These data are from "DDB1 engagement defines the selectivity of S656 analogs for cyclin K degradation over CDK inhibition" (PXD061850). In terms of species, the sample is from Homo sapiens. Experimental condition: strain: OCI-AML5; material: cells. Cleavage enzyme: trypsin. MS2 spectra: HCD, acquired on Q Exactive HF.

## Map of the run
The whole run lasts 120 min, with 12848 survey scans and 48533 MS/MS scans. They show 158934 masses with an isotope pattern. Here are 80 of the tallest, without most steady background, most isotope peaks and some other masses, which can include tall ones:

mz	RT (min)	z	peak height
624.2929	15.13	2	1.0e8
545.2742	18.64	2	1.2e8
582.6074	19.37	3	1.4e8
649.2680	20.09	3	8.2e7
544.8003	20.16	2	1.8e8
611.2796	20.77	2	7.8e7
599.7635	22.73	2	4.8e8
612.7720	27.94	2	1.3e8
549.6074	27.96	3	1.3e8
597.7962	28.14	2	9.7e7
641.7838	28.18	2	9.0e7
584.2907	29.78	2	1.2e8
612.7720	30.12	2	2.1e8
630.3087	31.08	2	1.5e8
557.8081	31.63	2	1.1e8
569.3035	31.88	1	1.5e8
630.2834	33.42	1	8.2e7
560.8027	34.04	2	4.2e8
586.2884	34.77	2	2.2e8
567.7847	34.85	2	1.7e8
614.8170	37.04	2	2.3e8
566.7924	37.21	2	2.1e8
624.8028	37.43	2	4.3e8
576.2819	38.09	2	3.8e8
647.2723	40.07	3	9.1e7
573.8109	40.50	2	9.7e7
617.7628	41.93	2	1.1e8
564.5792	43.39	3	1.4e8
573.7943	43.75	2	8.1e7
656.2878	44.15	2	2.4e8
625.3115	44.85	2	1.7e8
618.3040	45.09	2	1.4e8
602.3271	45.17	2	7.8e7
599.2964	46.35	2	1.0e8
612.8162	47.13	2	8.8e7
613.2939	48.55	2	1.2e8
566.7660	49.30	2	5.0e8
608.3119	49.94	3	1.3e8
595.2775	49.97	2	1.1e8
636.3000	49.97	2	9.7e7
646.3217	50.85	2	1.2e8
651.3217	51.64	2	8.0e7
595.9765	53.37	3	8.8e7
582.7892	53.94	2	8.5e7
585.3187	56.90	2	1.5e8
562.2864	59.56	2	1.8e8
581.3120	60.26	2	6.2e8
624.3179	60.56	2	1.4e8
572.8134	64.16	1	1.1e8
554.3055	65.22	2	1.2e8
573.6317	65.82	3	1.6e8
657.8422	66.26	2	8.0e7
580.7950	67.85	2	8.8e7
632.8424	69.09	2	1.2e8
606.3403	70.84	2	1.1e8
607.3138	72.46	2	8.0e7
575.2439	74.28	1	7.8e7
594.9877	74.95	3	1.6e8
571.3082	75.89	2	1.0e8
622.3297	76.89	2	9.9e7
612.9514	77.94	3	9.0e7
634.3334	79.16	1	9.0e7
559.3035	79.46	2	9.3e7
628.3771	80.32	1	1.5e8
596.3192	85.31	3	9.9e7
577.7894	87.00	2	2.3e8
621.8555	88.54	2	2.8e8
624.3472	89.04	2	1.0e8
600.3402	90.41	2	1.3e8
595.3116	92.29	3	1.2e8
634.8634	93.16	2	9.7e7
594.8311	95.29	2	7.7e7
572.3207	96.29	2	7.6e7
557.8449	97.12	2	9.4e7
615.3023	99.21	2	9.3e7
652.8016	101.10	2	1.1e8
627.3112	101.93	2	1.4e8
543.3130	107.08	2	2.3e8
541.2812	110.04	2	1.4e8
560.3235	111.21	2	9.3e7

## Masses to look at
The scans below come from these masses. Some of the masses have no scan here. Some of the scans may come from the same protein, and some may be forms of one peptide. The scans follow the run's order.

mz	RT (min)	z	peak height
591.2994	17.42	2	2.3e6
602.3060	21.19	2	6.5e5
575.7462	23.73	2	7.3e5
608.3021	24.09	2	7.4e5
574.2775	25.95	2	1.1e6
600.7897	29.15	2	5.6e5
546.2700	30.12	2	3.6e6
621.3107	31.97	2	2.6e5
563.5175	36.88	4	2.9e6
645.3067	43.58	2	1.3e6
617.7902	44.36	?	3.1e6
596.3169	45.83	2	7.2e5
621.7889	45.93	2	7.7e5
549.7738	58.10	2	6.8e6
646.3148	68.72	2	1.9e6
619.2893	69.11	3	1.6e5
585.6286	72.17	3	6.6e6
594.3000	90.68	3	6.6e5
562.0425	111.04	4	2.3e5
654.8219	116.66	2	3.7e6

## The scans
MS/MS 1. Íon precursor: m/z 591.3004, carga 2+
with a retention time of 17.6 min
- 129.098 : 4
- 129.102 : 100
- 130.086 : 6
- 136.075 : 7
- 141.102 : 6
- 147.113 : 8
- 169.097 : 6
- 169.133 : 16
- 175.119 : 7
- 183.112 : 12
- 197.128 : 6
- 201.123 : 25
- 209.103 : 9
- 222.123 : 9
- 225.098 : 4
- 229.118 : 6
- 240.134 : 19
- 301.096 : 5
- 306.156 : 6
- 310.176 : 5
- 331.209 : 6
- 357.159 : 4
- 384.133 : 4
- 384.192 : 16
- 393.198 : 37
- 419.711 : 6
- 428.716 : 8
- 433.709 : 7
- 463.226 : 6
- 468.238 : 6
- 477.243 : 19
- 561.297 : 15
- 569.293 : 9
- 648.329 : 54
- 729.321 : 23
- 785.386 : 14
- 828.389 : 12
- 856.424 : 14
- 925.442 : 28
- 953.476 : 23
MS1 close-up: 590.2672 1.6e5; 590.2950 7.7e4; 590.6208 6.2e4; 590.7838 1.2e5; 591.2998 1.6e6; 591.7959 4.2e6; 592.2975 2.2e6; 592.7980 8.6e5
Best match: EVPAHSTEVGR (prob. 99%)
From: Leucine-rich repeat flightless-interacting protein 1 (LRRFIP1, Q32MZ4)
Annotated peaks: 648.329 y6; 393.198 y7 2+; 201.123 a2; 953.476 y9; 477.243 y9 2+; 169.133 VP-CO internal; 384.192 y7-H2O 2+; 561.297 y5; 856.424 y8; 785.386 y7; 209.103 AH internal; 428.716 y8 2+; 175.119 y1; 229.118 b2; 419.711 y8-H2O 2+; 197.128 VP internal; 331.209 y3; 141.102 PA-CO internal; 306.156 PAH internal; 468.238 y9-H2O 2+; 169.097 PA internal; 225.098 HS internal

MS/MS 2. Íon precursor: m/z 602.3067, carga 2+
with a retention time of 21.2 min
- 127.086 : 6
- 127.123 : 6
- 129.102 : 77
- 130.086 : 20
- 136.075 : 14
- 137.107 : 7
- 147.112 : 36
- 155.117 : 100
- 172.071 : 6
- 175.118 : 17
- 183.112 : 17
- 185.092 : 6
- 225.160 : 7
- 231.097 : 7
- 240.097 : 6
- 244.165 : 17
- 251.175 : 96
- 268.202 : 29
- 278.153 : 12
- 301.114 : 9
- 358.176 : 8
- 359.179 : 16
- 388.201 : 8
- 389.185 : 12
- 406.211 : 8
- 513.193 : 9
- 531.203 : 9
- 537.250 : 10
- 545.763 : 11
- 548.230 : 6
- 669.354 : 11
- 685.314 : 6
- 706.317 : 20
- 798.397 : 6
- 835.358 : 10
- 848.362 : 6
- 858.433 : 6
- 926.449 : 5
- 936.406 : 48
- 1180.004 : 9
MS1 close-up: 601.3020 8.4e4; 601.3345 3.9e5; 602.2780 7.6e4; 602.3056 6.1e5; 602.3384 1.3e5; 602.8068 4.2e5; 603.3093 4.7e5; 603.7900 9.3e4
Best match: [Delta:H(2)C(2)]-LKTEGNEQMK (prob. 85%)
From: Small glutamine-rich tetratricopeptide repeat-containing protein alpha (SGTA, O43765)
Annotated peaks: 251.175 b2-NH3; 129.102 y1-H2O; 936.406 y8; 147.112 y1; 268.202 b2; 130.086 y1-NH3; 706.317 y6; 389.185 y3-NH3; 278.153 y2; 669.354 b6; 835.358 y7; 301.114 EGN internal; 406.211 y3; 388.201 y3-H2O; 231.097 TE internal; 172.071 GN internal; 798.397 b7; 926.449 b8

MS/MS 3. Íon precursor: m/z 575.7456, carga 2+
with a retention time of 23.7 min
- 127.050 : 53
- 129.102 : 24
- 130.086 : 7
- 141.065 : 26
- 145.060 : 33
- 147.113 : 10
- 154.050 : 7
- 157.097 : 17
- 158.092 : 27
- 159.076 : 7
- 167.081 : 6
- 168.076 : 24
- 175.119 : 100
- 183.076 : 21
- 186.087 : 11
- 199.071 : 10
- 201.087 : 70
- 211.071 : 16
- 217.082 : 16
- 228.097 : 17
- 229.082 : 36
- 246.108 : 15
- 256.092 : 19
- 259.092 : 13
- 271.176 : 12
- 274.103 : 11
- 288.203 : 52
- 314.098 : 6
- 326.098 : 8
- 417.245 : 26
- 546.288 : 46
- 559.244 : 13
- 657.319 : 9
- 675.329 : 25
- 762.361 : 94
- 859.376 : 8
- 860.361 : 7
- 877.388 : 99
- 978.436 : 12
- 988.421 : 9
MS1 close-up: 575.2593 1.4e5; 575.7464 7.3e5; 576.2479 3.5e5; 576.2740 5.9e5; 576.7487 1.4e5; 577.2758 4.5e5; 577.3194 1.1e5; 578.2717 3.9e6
Best match: [Carbamidomethyl]-DTDSEEEIR (prob. 90%)
From: Calmodulin-1 (CALM1, P0DP23)
Annotated peaks: 175.119 y1; 877.388 y7; 762.361 y6; 288.203 y2; 546.288 y4; 145.060 a1; 158.092 y1-NH3; 417.245 y3; 675.329 y5; 256.092 b2-H2O; 217.082 TD internal; 246.108 a2; 259.092 EE internal; 978.436 y8; 271.176 y2-NH3; 274.103 b2; 199.071 TD-H2O internal; 657.319 y5-H2O; 859.376 y7-H2O; 860.361 y7-NH3

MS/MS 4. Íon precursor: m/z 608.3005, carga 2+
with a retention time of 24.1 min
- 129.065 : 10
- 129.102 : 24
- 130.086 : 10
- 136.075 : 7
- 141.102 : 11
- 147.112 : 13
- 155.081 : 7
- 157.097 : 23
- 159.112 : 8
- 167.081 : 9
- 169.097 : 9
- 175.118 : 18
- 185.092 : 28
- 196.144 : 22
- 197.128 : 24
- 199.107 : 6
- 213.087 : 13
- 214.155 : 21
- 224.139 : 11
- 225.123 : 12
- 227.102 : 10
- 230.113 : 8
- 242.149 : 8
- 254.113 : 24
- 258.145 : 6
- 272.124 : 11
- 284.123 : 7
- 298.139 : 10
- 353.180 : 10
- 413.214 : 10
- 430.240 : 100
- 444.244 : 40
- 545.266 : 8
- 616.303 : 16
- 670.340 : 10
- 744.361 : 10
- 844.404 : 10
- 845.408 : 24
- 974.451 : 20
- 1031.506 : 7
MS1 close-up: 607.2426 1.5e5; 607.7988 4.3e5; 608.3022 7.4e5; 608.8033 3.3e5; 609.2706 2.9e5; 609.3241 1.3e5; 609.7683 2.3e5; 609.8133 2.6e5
Best match: QLETQADPTGR (prob. 99%)
From: Myeloid differentiation primary response protein MyD88 (MYD88, Q99836)
Annotated peaks: 430.240 y4; 845.408 y8; 214.155 a2; 974.451 y9; 175.118 y1; 616.303 y6; 213.087 DP internal; 225.123 b2-NH3; 224.139 b2-H2O; 744.361 y7; 353.180 b3-H2O; 413.214 y4-NH3; 242.149 b2; 545.266 y5; 230.113 TQ internal; 284.123 ADP internal; 199.107 PT internal
Looks chimeric with: SPSVSSPEPAEK, charge 2, m/z 607.80; its peaks: 147.112 y1; 185.092 b2; 272.124 b3; 444.244 y4; 670.340 y6; 844.404 y8

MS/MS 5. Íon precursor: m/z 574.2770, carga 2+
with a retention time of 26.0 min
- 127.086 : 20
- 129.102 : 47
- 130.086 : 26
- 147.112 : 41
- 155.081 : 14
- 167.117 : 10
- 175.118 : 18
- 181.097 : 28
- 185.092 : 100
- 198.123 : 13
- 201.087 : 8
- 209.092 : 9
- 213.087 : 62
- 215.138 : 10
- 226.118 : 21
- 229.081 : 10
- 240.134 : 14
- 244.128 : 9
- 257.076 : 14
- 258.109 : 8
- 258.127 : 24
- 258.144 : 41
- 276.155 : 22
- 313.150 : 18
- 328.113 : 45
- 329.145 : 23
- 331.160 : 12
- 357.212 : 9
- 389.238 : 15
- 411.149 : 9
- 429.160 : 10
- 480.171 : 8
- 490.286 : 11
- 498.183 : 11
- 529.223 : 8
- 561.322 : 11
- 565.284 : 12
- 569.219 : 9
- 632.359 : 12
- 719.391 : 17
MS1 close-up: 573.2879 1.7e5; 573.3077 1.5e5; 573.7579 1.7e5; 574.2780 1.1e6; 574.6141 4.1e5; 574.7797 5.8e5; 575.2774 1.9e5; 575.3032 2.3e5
Best match: [Delta:H(2)C(2)]-ADDTSAATIEK (prob. 90%)
From: WW domain-binding protein 11 (WBP11, Q9Y2W2)
Annotated peaks: 185.092 a2; 213.087 b2; 129.102 y1-H2O; 328.113 b3; 258.144 y2-H2O; 147.112 y1; 130.086 y1-NH3; 276.155 y2; 226.118 AAT-H2O internal; 719.391 y7; 389.238 y3; 331.160 TSAA internal; 632.359 y6; 498.183 b5-H2O; 490.286 y4; 561.322 y5; 429.160 b4; 215.138 TI internal; 357.212 AATI internal; 244.128 AAT internal; 411.149 b4-H2O; 569.219 b6-H2O

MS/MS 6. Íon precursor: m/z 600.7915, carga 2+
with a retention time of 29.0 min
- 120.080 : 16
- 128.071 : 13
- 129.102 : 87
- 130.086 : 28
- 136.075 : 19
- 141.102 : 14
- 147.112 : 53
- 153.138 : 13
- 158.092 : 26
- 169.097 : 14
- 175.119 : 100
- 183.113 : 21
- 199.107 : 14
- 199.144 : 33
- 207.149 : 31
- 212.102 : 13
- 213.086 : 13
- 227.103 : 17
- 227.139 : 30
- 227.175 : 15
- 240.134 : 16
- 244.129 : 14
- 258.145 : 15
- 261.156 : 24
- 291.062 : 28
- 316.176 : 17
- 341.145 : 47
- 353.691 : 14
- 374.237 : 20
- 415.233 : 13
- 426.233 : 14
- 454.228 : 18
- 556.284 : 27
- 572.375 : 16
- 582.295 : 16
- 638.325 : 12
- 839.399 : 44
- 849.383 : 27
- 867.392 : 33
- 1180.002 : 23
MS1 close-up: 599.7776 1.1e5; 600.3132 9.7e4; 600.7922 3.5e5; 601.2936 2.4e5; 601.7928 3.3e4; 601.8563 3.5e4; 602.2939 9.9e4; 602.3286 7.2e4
Best match: [Delta:H(2)C(2)]-AGGEELDEGVAK (prob. 40%)
From: Leucine-rich repeat flightless-interacting protein 1 (LRRFIP1, Q32MZ4), if the peptide is right
Annotated peaks: 129.102 y1-H2O; 147.112 y1; 341.145 b4; 130.086 y1-NH3; 374.237 y4; 212.102 b3

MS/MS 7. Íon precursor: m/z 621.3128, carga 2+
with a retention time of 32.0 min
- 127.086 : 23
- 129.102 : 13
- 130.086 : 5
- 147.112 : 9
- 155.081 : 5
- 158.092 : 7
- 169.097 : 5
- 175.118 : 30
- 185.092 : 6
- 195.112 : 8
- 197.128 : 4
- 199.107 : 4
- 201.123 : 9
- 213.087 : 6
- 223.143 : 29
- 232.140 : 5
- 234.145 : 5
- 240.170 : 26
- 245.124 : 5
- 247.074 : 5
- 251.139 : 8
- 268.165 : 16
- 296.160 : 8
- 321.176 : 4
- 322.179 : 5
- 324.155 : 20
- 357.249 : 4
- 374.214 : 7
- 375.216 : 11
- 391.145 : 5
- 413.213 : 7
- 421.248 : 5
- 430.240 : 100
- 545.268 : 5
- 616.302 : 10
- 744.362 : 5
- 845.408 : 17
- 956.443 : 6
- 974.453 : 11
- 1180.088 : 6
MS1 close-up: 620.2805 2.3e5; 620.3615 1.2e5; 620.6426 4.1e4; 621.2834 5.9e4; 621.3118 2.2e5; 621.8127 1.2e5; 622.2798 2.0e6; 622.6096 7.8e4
Compared with scan 4, this peptide measures about 26.02 Da heavier. The peaks in common include scan 4's y1, y4, y5, y6, y7, y8 and y9.
Best match: [Delta:H(2)C(2)]-QLETQADPTGR (prob. 85%)
From: Myeloid differentiation primary response protein MyD88 (MYD88, Q99836)
Annotated peaks: 430.240 y4; 175.118 y1; 240.170 a2; 127.086 a1; 845.408 y8; 268.165 b2; 974.453 y9; 616.302 y6; 251.139 b2-NH3; 413.213 y4-NH3; 158.092 y1-NH3; 213.087 DP internal; 185.092 DP-CO internal; 956.443 y9-H2O; 545.268 y5; 232.140 y2; 744.362 y7; 155.081 b1; 199.107 PT internal

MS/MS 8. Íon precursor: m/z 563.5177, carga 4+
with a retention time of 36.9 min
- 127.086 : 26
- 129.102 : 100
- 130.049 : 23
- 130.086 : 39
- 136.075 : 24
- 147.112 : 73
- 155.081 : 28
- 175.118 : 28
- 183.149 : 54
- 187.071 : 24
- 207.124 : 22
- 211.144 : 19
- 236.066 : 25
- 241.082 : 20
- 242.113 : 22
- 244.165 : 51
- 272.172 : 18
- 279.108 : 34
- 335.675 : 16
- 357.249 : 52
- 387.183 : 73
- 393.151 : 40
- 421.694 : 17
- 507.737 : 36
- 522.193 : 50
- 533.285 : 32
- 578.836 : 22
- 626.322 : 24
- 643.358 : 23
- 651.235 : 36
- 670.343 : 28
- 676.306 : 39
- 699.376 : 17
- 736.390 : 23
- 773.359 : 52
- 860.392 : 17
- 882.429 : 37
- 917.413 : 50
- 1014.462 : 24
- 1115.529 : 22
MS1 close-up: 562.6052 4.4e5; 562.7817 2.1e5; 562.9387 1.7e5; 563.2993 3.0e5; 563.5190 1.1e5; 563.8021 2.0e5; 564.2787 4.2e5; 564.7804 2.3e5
Best match: [Delta:H(2)C(2)]-DHNEEEGEETGLRDEKPIK (prob. 85%)
From: Leucine-rich repeat flightless-interacting protein 1 (LRRFIP1, Q32MZ4)
Annotated peaks: 129.102 y1-H2O; 147.112 y1; 357.249 y3; 522.193 b4; 393.151 b3; 130.086 y1-NH3; 651.235 b5; 279.108 b2; 736.390 y13 2+; 643.358 y11 2+; 578.836 y10 2+

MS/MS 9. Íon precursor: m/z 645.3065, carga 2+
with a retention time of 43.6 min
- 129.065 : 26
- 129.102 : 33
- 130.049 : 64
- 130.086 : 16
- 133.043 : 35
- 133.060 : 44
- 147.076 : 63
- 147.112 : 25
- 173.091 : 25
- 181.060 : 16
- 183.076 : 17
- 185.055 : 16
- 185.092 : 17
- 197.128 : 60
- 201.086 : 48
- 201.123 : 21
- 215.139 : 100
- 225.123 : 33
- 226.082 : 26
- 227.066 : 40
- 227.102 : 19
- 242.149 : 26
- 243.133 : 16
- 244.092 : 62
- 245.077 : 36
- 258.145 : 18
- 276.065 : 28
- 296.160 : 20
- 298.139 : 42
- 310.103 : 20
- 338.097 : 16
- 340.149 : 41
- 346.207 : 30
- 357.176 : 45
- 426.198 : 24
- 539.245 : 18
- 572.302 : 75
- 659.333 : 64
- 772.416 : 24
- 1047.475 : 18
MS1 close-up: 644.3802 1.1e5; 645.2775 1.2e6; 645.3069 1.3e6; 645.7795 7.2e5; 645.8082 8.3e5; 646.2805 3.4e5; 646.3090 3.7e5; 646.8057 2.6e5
Best match: EIDC[Carbamidomethyl]LSPEAQK (prob. 99%)
From: Leucine-rich repeat flightless-interacting protein 1 (LRRFIP1, Q32MZ4)
Annotated peaks: 215.139 a2; 572.302 y5; 659.333 y6; 298.139 PEA internal; 340.149 b3-H2O; 133.043 Imm-C(cam); 129.102 y1-H2O; 225.123 b2-H2O; 346.207 y3; 147.112 y1; 426.198 PEAQ internal; 772.416 y7; 258.145 y2-NH3; 1047.475 y9; 130.086 y1-NH3; 243.133 b2

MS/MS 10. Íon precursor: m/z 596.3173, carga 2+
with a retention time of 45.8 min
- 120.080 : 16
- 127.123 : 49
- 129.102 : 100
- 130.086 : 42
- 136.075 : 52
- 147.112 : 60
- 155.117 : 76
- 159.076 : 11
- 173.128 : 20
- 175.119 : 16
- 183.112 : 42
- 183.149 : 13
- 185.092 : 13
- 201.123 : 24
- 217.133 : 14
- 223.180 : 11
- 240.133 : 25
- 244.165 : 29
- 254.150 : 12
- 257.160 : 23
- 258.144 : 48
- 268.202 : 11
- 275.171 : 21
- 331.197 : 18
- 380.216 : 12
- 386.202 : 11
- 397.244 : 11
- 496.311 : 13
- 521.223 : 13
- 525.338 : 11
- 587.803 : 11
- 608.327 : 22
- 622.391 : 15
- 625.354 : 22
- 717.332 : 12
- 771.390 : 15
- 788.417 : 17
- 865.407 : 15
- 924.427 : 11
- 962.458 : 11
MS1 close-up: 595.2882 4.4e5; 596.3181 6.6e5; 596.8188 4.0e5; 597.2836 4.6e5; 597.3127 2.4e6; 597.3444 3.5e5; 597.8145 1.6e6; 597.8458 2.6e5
Best match: [Delta:H(2)C(2)]-KLEVEYEQK (prob. 85%)
From: WW domain-binding protein 11 (WBP11, Q9Y2W2)
Annotated peaks: 129.102 y1-H2O; 155.117 b1; 147.112 y1; 136.075 Imm-Y; 127.123 a1; 258.144 y2-NH3; 130.086 y1-NH3; 257.160 y2-H2O; 608.327 b5-NH3; 625.354 b5; 275.171 y2; 788.417 b6; 771.390 b6-NH3; 496.311 b4; 521.223 EVEY internal; 380.216 b3-NH3; 386.202 y3-H2O; 397.244 b3; 587.803 parent-NH3 2+; 924.427 y7; 268.202 b2

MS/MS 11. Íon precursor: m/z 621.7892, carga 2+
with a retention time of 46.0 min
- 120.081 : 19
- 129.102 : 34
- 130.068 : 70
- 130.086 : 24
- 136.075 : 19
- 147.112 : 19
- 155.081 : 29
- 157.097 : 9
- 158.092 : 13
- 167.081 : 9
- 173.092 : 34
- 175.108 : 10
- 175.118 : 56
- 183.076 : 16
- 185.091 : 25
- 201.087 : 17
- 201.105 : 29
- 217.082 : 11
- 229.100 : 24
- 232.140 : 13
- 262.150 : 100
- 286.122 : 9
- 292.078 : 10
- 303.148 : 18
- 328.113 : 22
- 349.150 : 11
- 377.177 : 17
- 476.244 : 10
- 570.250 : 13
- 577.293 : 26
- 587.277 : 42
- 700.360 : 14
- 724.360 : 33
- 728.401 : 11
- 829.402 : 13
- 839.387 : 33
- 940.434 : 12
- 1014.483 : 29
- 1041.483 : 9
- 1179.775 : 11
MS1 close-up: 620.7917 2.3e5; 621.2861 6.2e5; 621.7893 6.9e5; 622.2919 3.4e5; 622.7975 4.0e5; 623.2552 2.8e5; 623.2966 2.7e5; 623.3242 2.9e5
Best match: [Delta:H(2)C(2)]-MAGQEIPEEGR (prob. 85%)
From: WW domain-binding protein 11 (WBP11, Q9Y2W2)
Annotated peaks: 130.068 a1; 175.118 y1; 587.277 y5; 201.105 a2; 1014.483 y9; 229.100 b2; 700.360 y6; 232.140 y2; 829.402 y7; 158.092 y1-NH3; 570.250 y5-NH3; 940.434 y8-NH3; 286.122 b3
Looks chimeric with: EATTDFTVDSR, charge 2, m/z 621.29; its peaks: 201.087 b2; 262.150 y2; 377.177 y3; 476.244 y4; 577.293 y5; 724.360 y6; 839.387 y7; 1041.483 y9

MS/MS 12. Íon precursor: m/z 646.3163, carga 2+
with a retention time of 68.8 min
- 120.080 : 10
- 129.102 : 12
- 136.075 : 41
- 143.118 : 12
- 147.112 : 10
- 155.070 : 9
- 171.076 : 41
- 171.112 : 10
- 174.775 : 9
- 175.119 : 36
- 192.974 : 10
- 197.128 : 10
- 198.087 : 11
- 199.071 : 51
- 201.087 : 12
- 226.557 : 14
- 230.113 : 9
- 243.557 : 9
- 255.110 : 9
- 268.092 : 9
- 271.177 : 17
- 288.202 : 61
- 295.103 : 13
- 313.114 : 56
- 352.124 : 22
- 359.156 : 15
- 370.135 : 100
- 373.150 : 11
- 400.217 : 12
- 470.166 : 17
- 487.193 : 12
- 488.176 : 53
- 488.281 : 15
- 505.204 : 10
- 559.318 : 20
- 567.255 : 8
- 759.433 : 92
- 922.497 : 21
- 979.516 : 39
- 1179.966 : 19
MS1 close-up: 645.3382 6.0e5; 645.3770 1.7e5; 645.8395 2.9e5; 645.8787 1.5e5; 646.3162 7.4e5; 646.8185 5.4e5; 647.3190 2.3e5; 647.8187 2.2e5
Best match: [Delta:H(2)C(2)]-DGNGYISAAELR (prob. 85%)
From: Calmodulin-1 (CALM1, P0DP23)
Annotated peaks: 370.135 b4; 759.433 y7; 288.202 y2; 313.114 b3; 199.071 b2; 136.075 Imm-Y; 171.076 a2; 979.516 y9; 175.119 y1; 352.124 b4-H2O; 922.497 y8; 559.318 y5; 271.177 y2-NH3; 488.281 y4; 359.156 SAAE internal; 295.103 b3-H2O; 400.217 y3-NH3; 201.087 AE internal; 230.113 SAA internal

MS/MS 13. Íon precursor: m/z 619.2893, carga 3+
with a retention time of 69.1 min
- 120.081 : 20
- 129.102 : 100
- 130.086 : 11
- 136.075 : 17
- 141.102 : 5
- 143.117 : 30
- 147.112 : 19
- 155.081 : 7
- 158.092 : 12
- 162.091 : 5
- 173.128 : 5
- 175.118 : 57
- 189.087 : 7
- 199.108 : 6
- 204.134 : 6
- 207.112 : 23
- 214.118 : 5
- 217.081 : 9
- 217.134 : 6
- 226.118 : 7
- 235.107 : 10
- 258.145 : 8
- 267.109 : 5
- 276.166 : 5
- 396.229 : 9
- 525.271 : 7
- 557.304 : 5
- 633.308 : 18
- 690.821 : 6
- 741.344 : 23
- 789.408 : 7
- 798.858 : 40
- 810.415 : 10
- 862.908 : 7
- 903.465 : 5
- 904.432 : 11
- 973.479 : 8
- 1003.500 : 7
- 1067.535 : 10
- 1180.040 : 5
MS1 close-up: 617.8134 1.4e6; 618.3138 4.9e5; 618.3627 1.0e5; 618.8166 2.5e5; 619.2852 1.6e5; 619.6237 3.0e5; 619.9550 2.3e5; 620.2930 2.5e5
Best match: MKDTDSEEEIREAFR (prob. 99%)
From: Calmodulin-1 (CALM1, P0DP23)
Annotated peaks: 175.118 y1; 798.858 y13 2+; 741.344 y12 2+; 120.081 Imm-F; 633.308 y10 2+; 158.092 y1-NH3; 396.229 y6 2+; 862.908 y14 2+; 525.271 y8 2+; 690.821 y11 2+; 903.465 y7-NH3

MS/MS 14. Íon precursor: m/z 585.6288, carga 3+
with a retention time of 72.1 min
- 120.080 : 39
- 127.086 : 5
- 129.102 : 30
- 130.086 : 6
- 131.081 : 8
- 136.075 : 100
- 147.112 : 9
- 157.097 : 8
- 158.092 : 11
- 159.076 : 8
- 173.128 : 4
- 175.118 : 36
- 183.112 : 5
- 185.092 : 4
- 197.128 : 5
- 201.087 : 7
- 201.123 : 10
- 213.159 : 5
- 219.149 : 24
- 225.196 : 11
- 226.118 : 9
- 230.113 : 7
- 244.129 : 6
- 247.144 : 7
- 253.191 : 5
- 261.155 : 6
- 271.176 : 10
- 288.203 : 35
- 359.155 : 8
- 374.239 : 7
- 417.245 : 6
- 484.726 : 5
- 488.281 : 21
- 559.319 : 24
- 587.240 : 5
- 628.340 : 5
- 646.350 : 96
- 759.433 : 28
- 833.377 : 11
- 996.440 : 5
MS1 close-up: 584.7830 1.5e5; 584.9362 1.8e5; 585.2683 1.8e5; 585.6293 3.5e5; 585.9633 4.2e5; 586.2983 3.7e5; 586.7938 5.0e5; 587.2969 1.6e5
Relative to scan 12, this peptide measures about 463.25 Da heavier. Shared peaks include that scan's y1, y2, y4, y5 and y7. Shifted by that mass: scan 12's b4 to 833.377 (b8 here).
Best match: VFDKDGNGYISAAELR (prob. 99%)
From: Calmodulin-1 (CALM1, P0DP23)
Annotated peaks: 136.075 Imm-Y; 646.350 y6; 120.080 Imm-F; 175.118 y1; 288.203 y2; 759.433 y7; 219.149 a2; 559.319 y5; 488.281 y4; 158.092 y1-NH3; 833.377 b8; 271.176 y2-NH3; 201.123 IS internal; 159.076 SA internal; 131.081 SA-CO internal; 359.155 DKD internal; 247.144 b2; 230.113 SAA internal; 201.087 AE internal; 244.129 DK internal; 417.245 y3; 996.440 b9; 628.340 y6-H2O; 183.112 IS-H2O internal; 173.128 IS-CO internal

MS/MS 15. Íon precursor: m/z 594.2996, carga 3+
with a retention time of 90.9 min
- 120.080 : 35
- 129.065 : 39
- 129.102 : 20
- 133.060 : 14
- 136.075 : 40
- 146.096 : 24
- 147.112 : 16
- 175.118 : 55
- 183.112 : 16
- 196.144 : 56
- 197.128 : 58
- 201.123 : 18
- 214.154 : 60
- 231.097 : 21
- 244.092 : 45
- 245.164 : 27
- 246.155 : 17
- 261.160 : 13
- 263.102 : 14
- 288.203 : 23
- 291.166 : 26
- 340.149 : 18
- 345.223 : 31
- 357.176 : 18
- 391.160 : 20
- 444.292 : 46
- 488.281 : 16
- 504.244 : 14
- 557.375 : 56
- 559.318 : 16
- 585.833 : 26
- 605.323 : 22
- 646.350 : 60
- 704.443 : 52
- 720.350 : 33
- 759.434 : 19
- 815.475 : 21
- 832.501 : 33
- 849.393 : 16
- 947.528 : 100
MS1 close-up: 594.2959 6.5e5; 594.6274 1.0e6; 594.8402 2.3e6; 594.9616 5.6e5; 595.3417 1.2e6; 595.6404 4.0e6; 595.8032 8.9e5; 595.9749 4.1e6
Best match: [Delta:H(2)C(2)]-VFDKDGNGYISAAELR (prob. 35%)
From: Calmodulin-1 (CALM1, P0DP23), if the peptide is right
Annotated peaks: 646.350 y6; 175.118 y1; 136.075 Imm-Y; 120.080 Imm-F; 245.164 a2; 288.203 y2; 759.434 y7; 559.318 y5; 488.281 y4

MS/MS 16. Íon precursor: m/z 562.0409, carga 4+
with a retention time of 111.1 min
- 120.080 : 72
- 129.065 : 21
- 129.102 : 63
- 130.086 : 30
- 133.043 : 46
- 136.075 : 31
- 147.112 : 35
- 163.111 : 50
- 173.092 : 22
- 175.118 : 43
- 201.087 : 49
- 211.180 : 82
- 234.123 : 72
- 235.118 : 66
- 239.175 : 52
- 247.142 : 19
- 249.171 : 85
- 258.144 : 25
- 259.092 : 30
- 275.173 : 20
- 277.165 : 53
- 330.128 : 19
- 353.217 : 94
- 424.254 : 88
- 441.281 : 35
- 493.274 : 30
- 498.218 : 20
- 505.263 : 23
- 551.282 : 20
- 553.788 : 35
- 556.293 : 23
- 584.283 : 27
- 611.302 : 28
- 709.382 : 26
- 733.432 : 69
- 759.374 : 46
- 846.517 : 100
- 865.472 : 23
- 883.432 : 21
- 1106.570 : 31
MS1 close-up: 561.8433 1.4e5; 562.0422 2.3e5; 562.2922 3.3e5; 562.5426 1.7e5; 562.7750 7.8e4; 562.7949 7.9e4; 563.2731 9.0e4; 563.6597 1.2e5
Best match: [Delta:H(2)C(2)]-LVNAC[Carbamidomethyl]LAEELPHIHAFEQK (prob. 90%)
From: BolA-like protein 2 (BOLA2, Q9H3K6)
Annotated peaks: 353.217 b3; 424.254 b4; 211.180 a2; 120.080 Imm-F; 129.102 y1-H2O; 239.175 b2; 759.374 y6; 133.043 Imm-C(cam); 553.788 y9 2+; 147.112 y1; 1106.570 y9; 130.086 y1-NH3; 584.283 b5; 258.144 y2-NH3; 556.293 a5; 505.263 y8 2+; 275.173 y2; 551.282 y4; 330.128 AEE internal

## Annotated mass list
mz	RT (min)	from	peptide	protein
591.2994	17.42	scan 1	EVPAHSTEVGR	LRRFIP1
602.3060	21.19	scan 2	[Delta:H(2)C(2)]-LKTEGNEQMK	SGTA
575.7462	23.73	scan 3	[Carbamidomethyl]-DTDSEEEIR	CALM1
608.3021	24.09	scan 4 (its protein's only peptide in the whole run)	QLETQADPTGR	MYD88 (rests on one peptide)
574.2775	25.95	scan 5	[Delta:H(2)C(2)]-ADDTSAATIEK	WBP11
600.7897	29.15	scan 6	[Delta:H(2)C(2)]-AGGEELDEGVAK (only a guess)	LRRFIP1, if the peptide is right
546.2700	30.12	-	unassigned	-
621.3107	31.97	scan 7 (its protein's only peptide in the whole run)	[Delta:H(2)C(2)]-QLETQADPTGR	MYD88 (rests on one peptide)
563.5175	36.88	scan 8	[Delta:H(2)C(2)]-DHNEEEGEETGLRDEKPIK	LRRFIP1
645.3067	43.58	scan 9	EIDC[Carbamidomethyl]LSPEAQK	LRRFIP1
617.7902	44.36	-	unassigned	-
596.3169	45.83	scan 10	[Delta:H(2)C(2)]-KLEVEYEQK	WBP11
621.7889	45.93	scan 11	[Delta:H(2)C(2)]-MAGQEIPEEGR	WBP11
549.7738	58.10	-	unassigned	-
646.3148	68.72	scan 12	[Delta:H(2)C(2)]-DGNGYISAAELR	CALM1
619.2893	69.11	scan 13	MKDTDSEEEIREAFR	CALM1
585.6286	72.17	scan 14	VFDKDGNGYISAAELR	CALM1
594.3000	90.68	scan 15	[Delta:H(2)C(2)]-VFDKDGNGYISAAELR (only a guess)	CALM1, if the peptide is right
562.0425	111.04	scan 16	[Delta:H(2)C(2)]-LVNAC[Carbamidomethyl]LAEELPHIHAFEQK	BOLA2
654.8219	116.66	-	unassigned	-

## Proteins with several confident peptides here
- Scans 1, 8 and 9: 3 peptides of Leucine-rich repeat flightless-interacting protein 1 (LRRFIP1, Q32MZ4). These scans cover residues 11-21 and 486-515 of its 808 residues. Scan 6 may belong here too.
- Scans 3, 12, 13 and 14: 4 peptides of Calmodulin-1 (CALM1, P0DP23). These scans cover residues 77-107 of its 149 residues. Scan 15 may belong here too.
- Scans 5, 10 and 11: 3 peptides of WW domain-binding protein 11 (WBP11, Q9Y2W2). These scans cover residues 109-117, 337-347 and 546-556 of its 641 residues.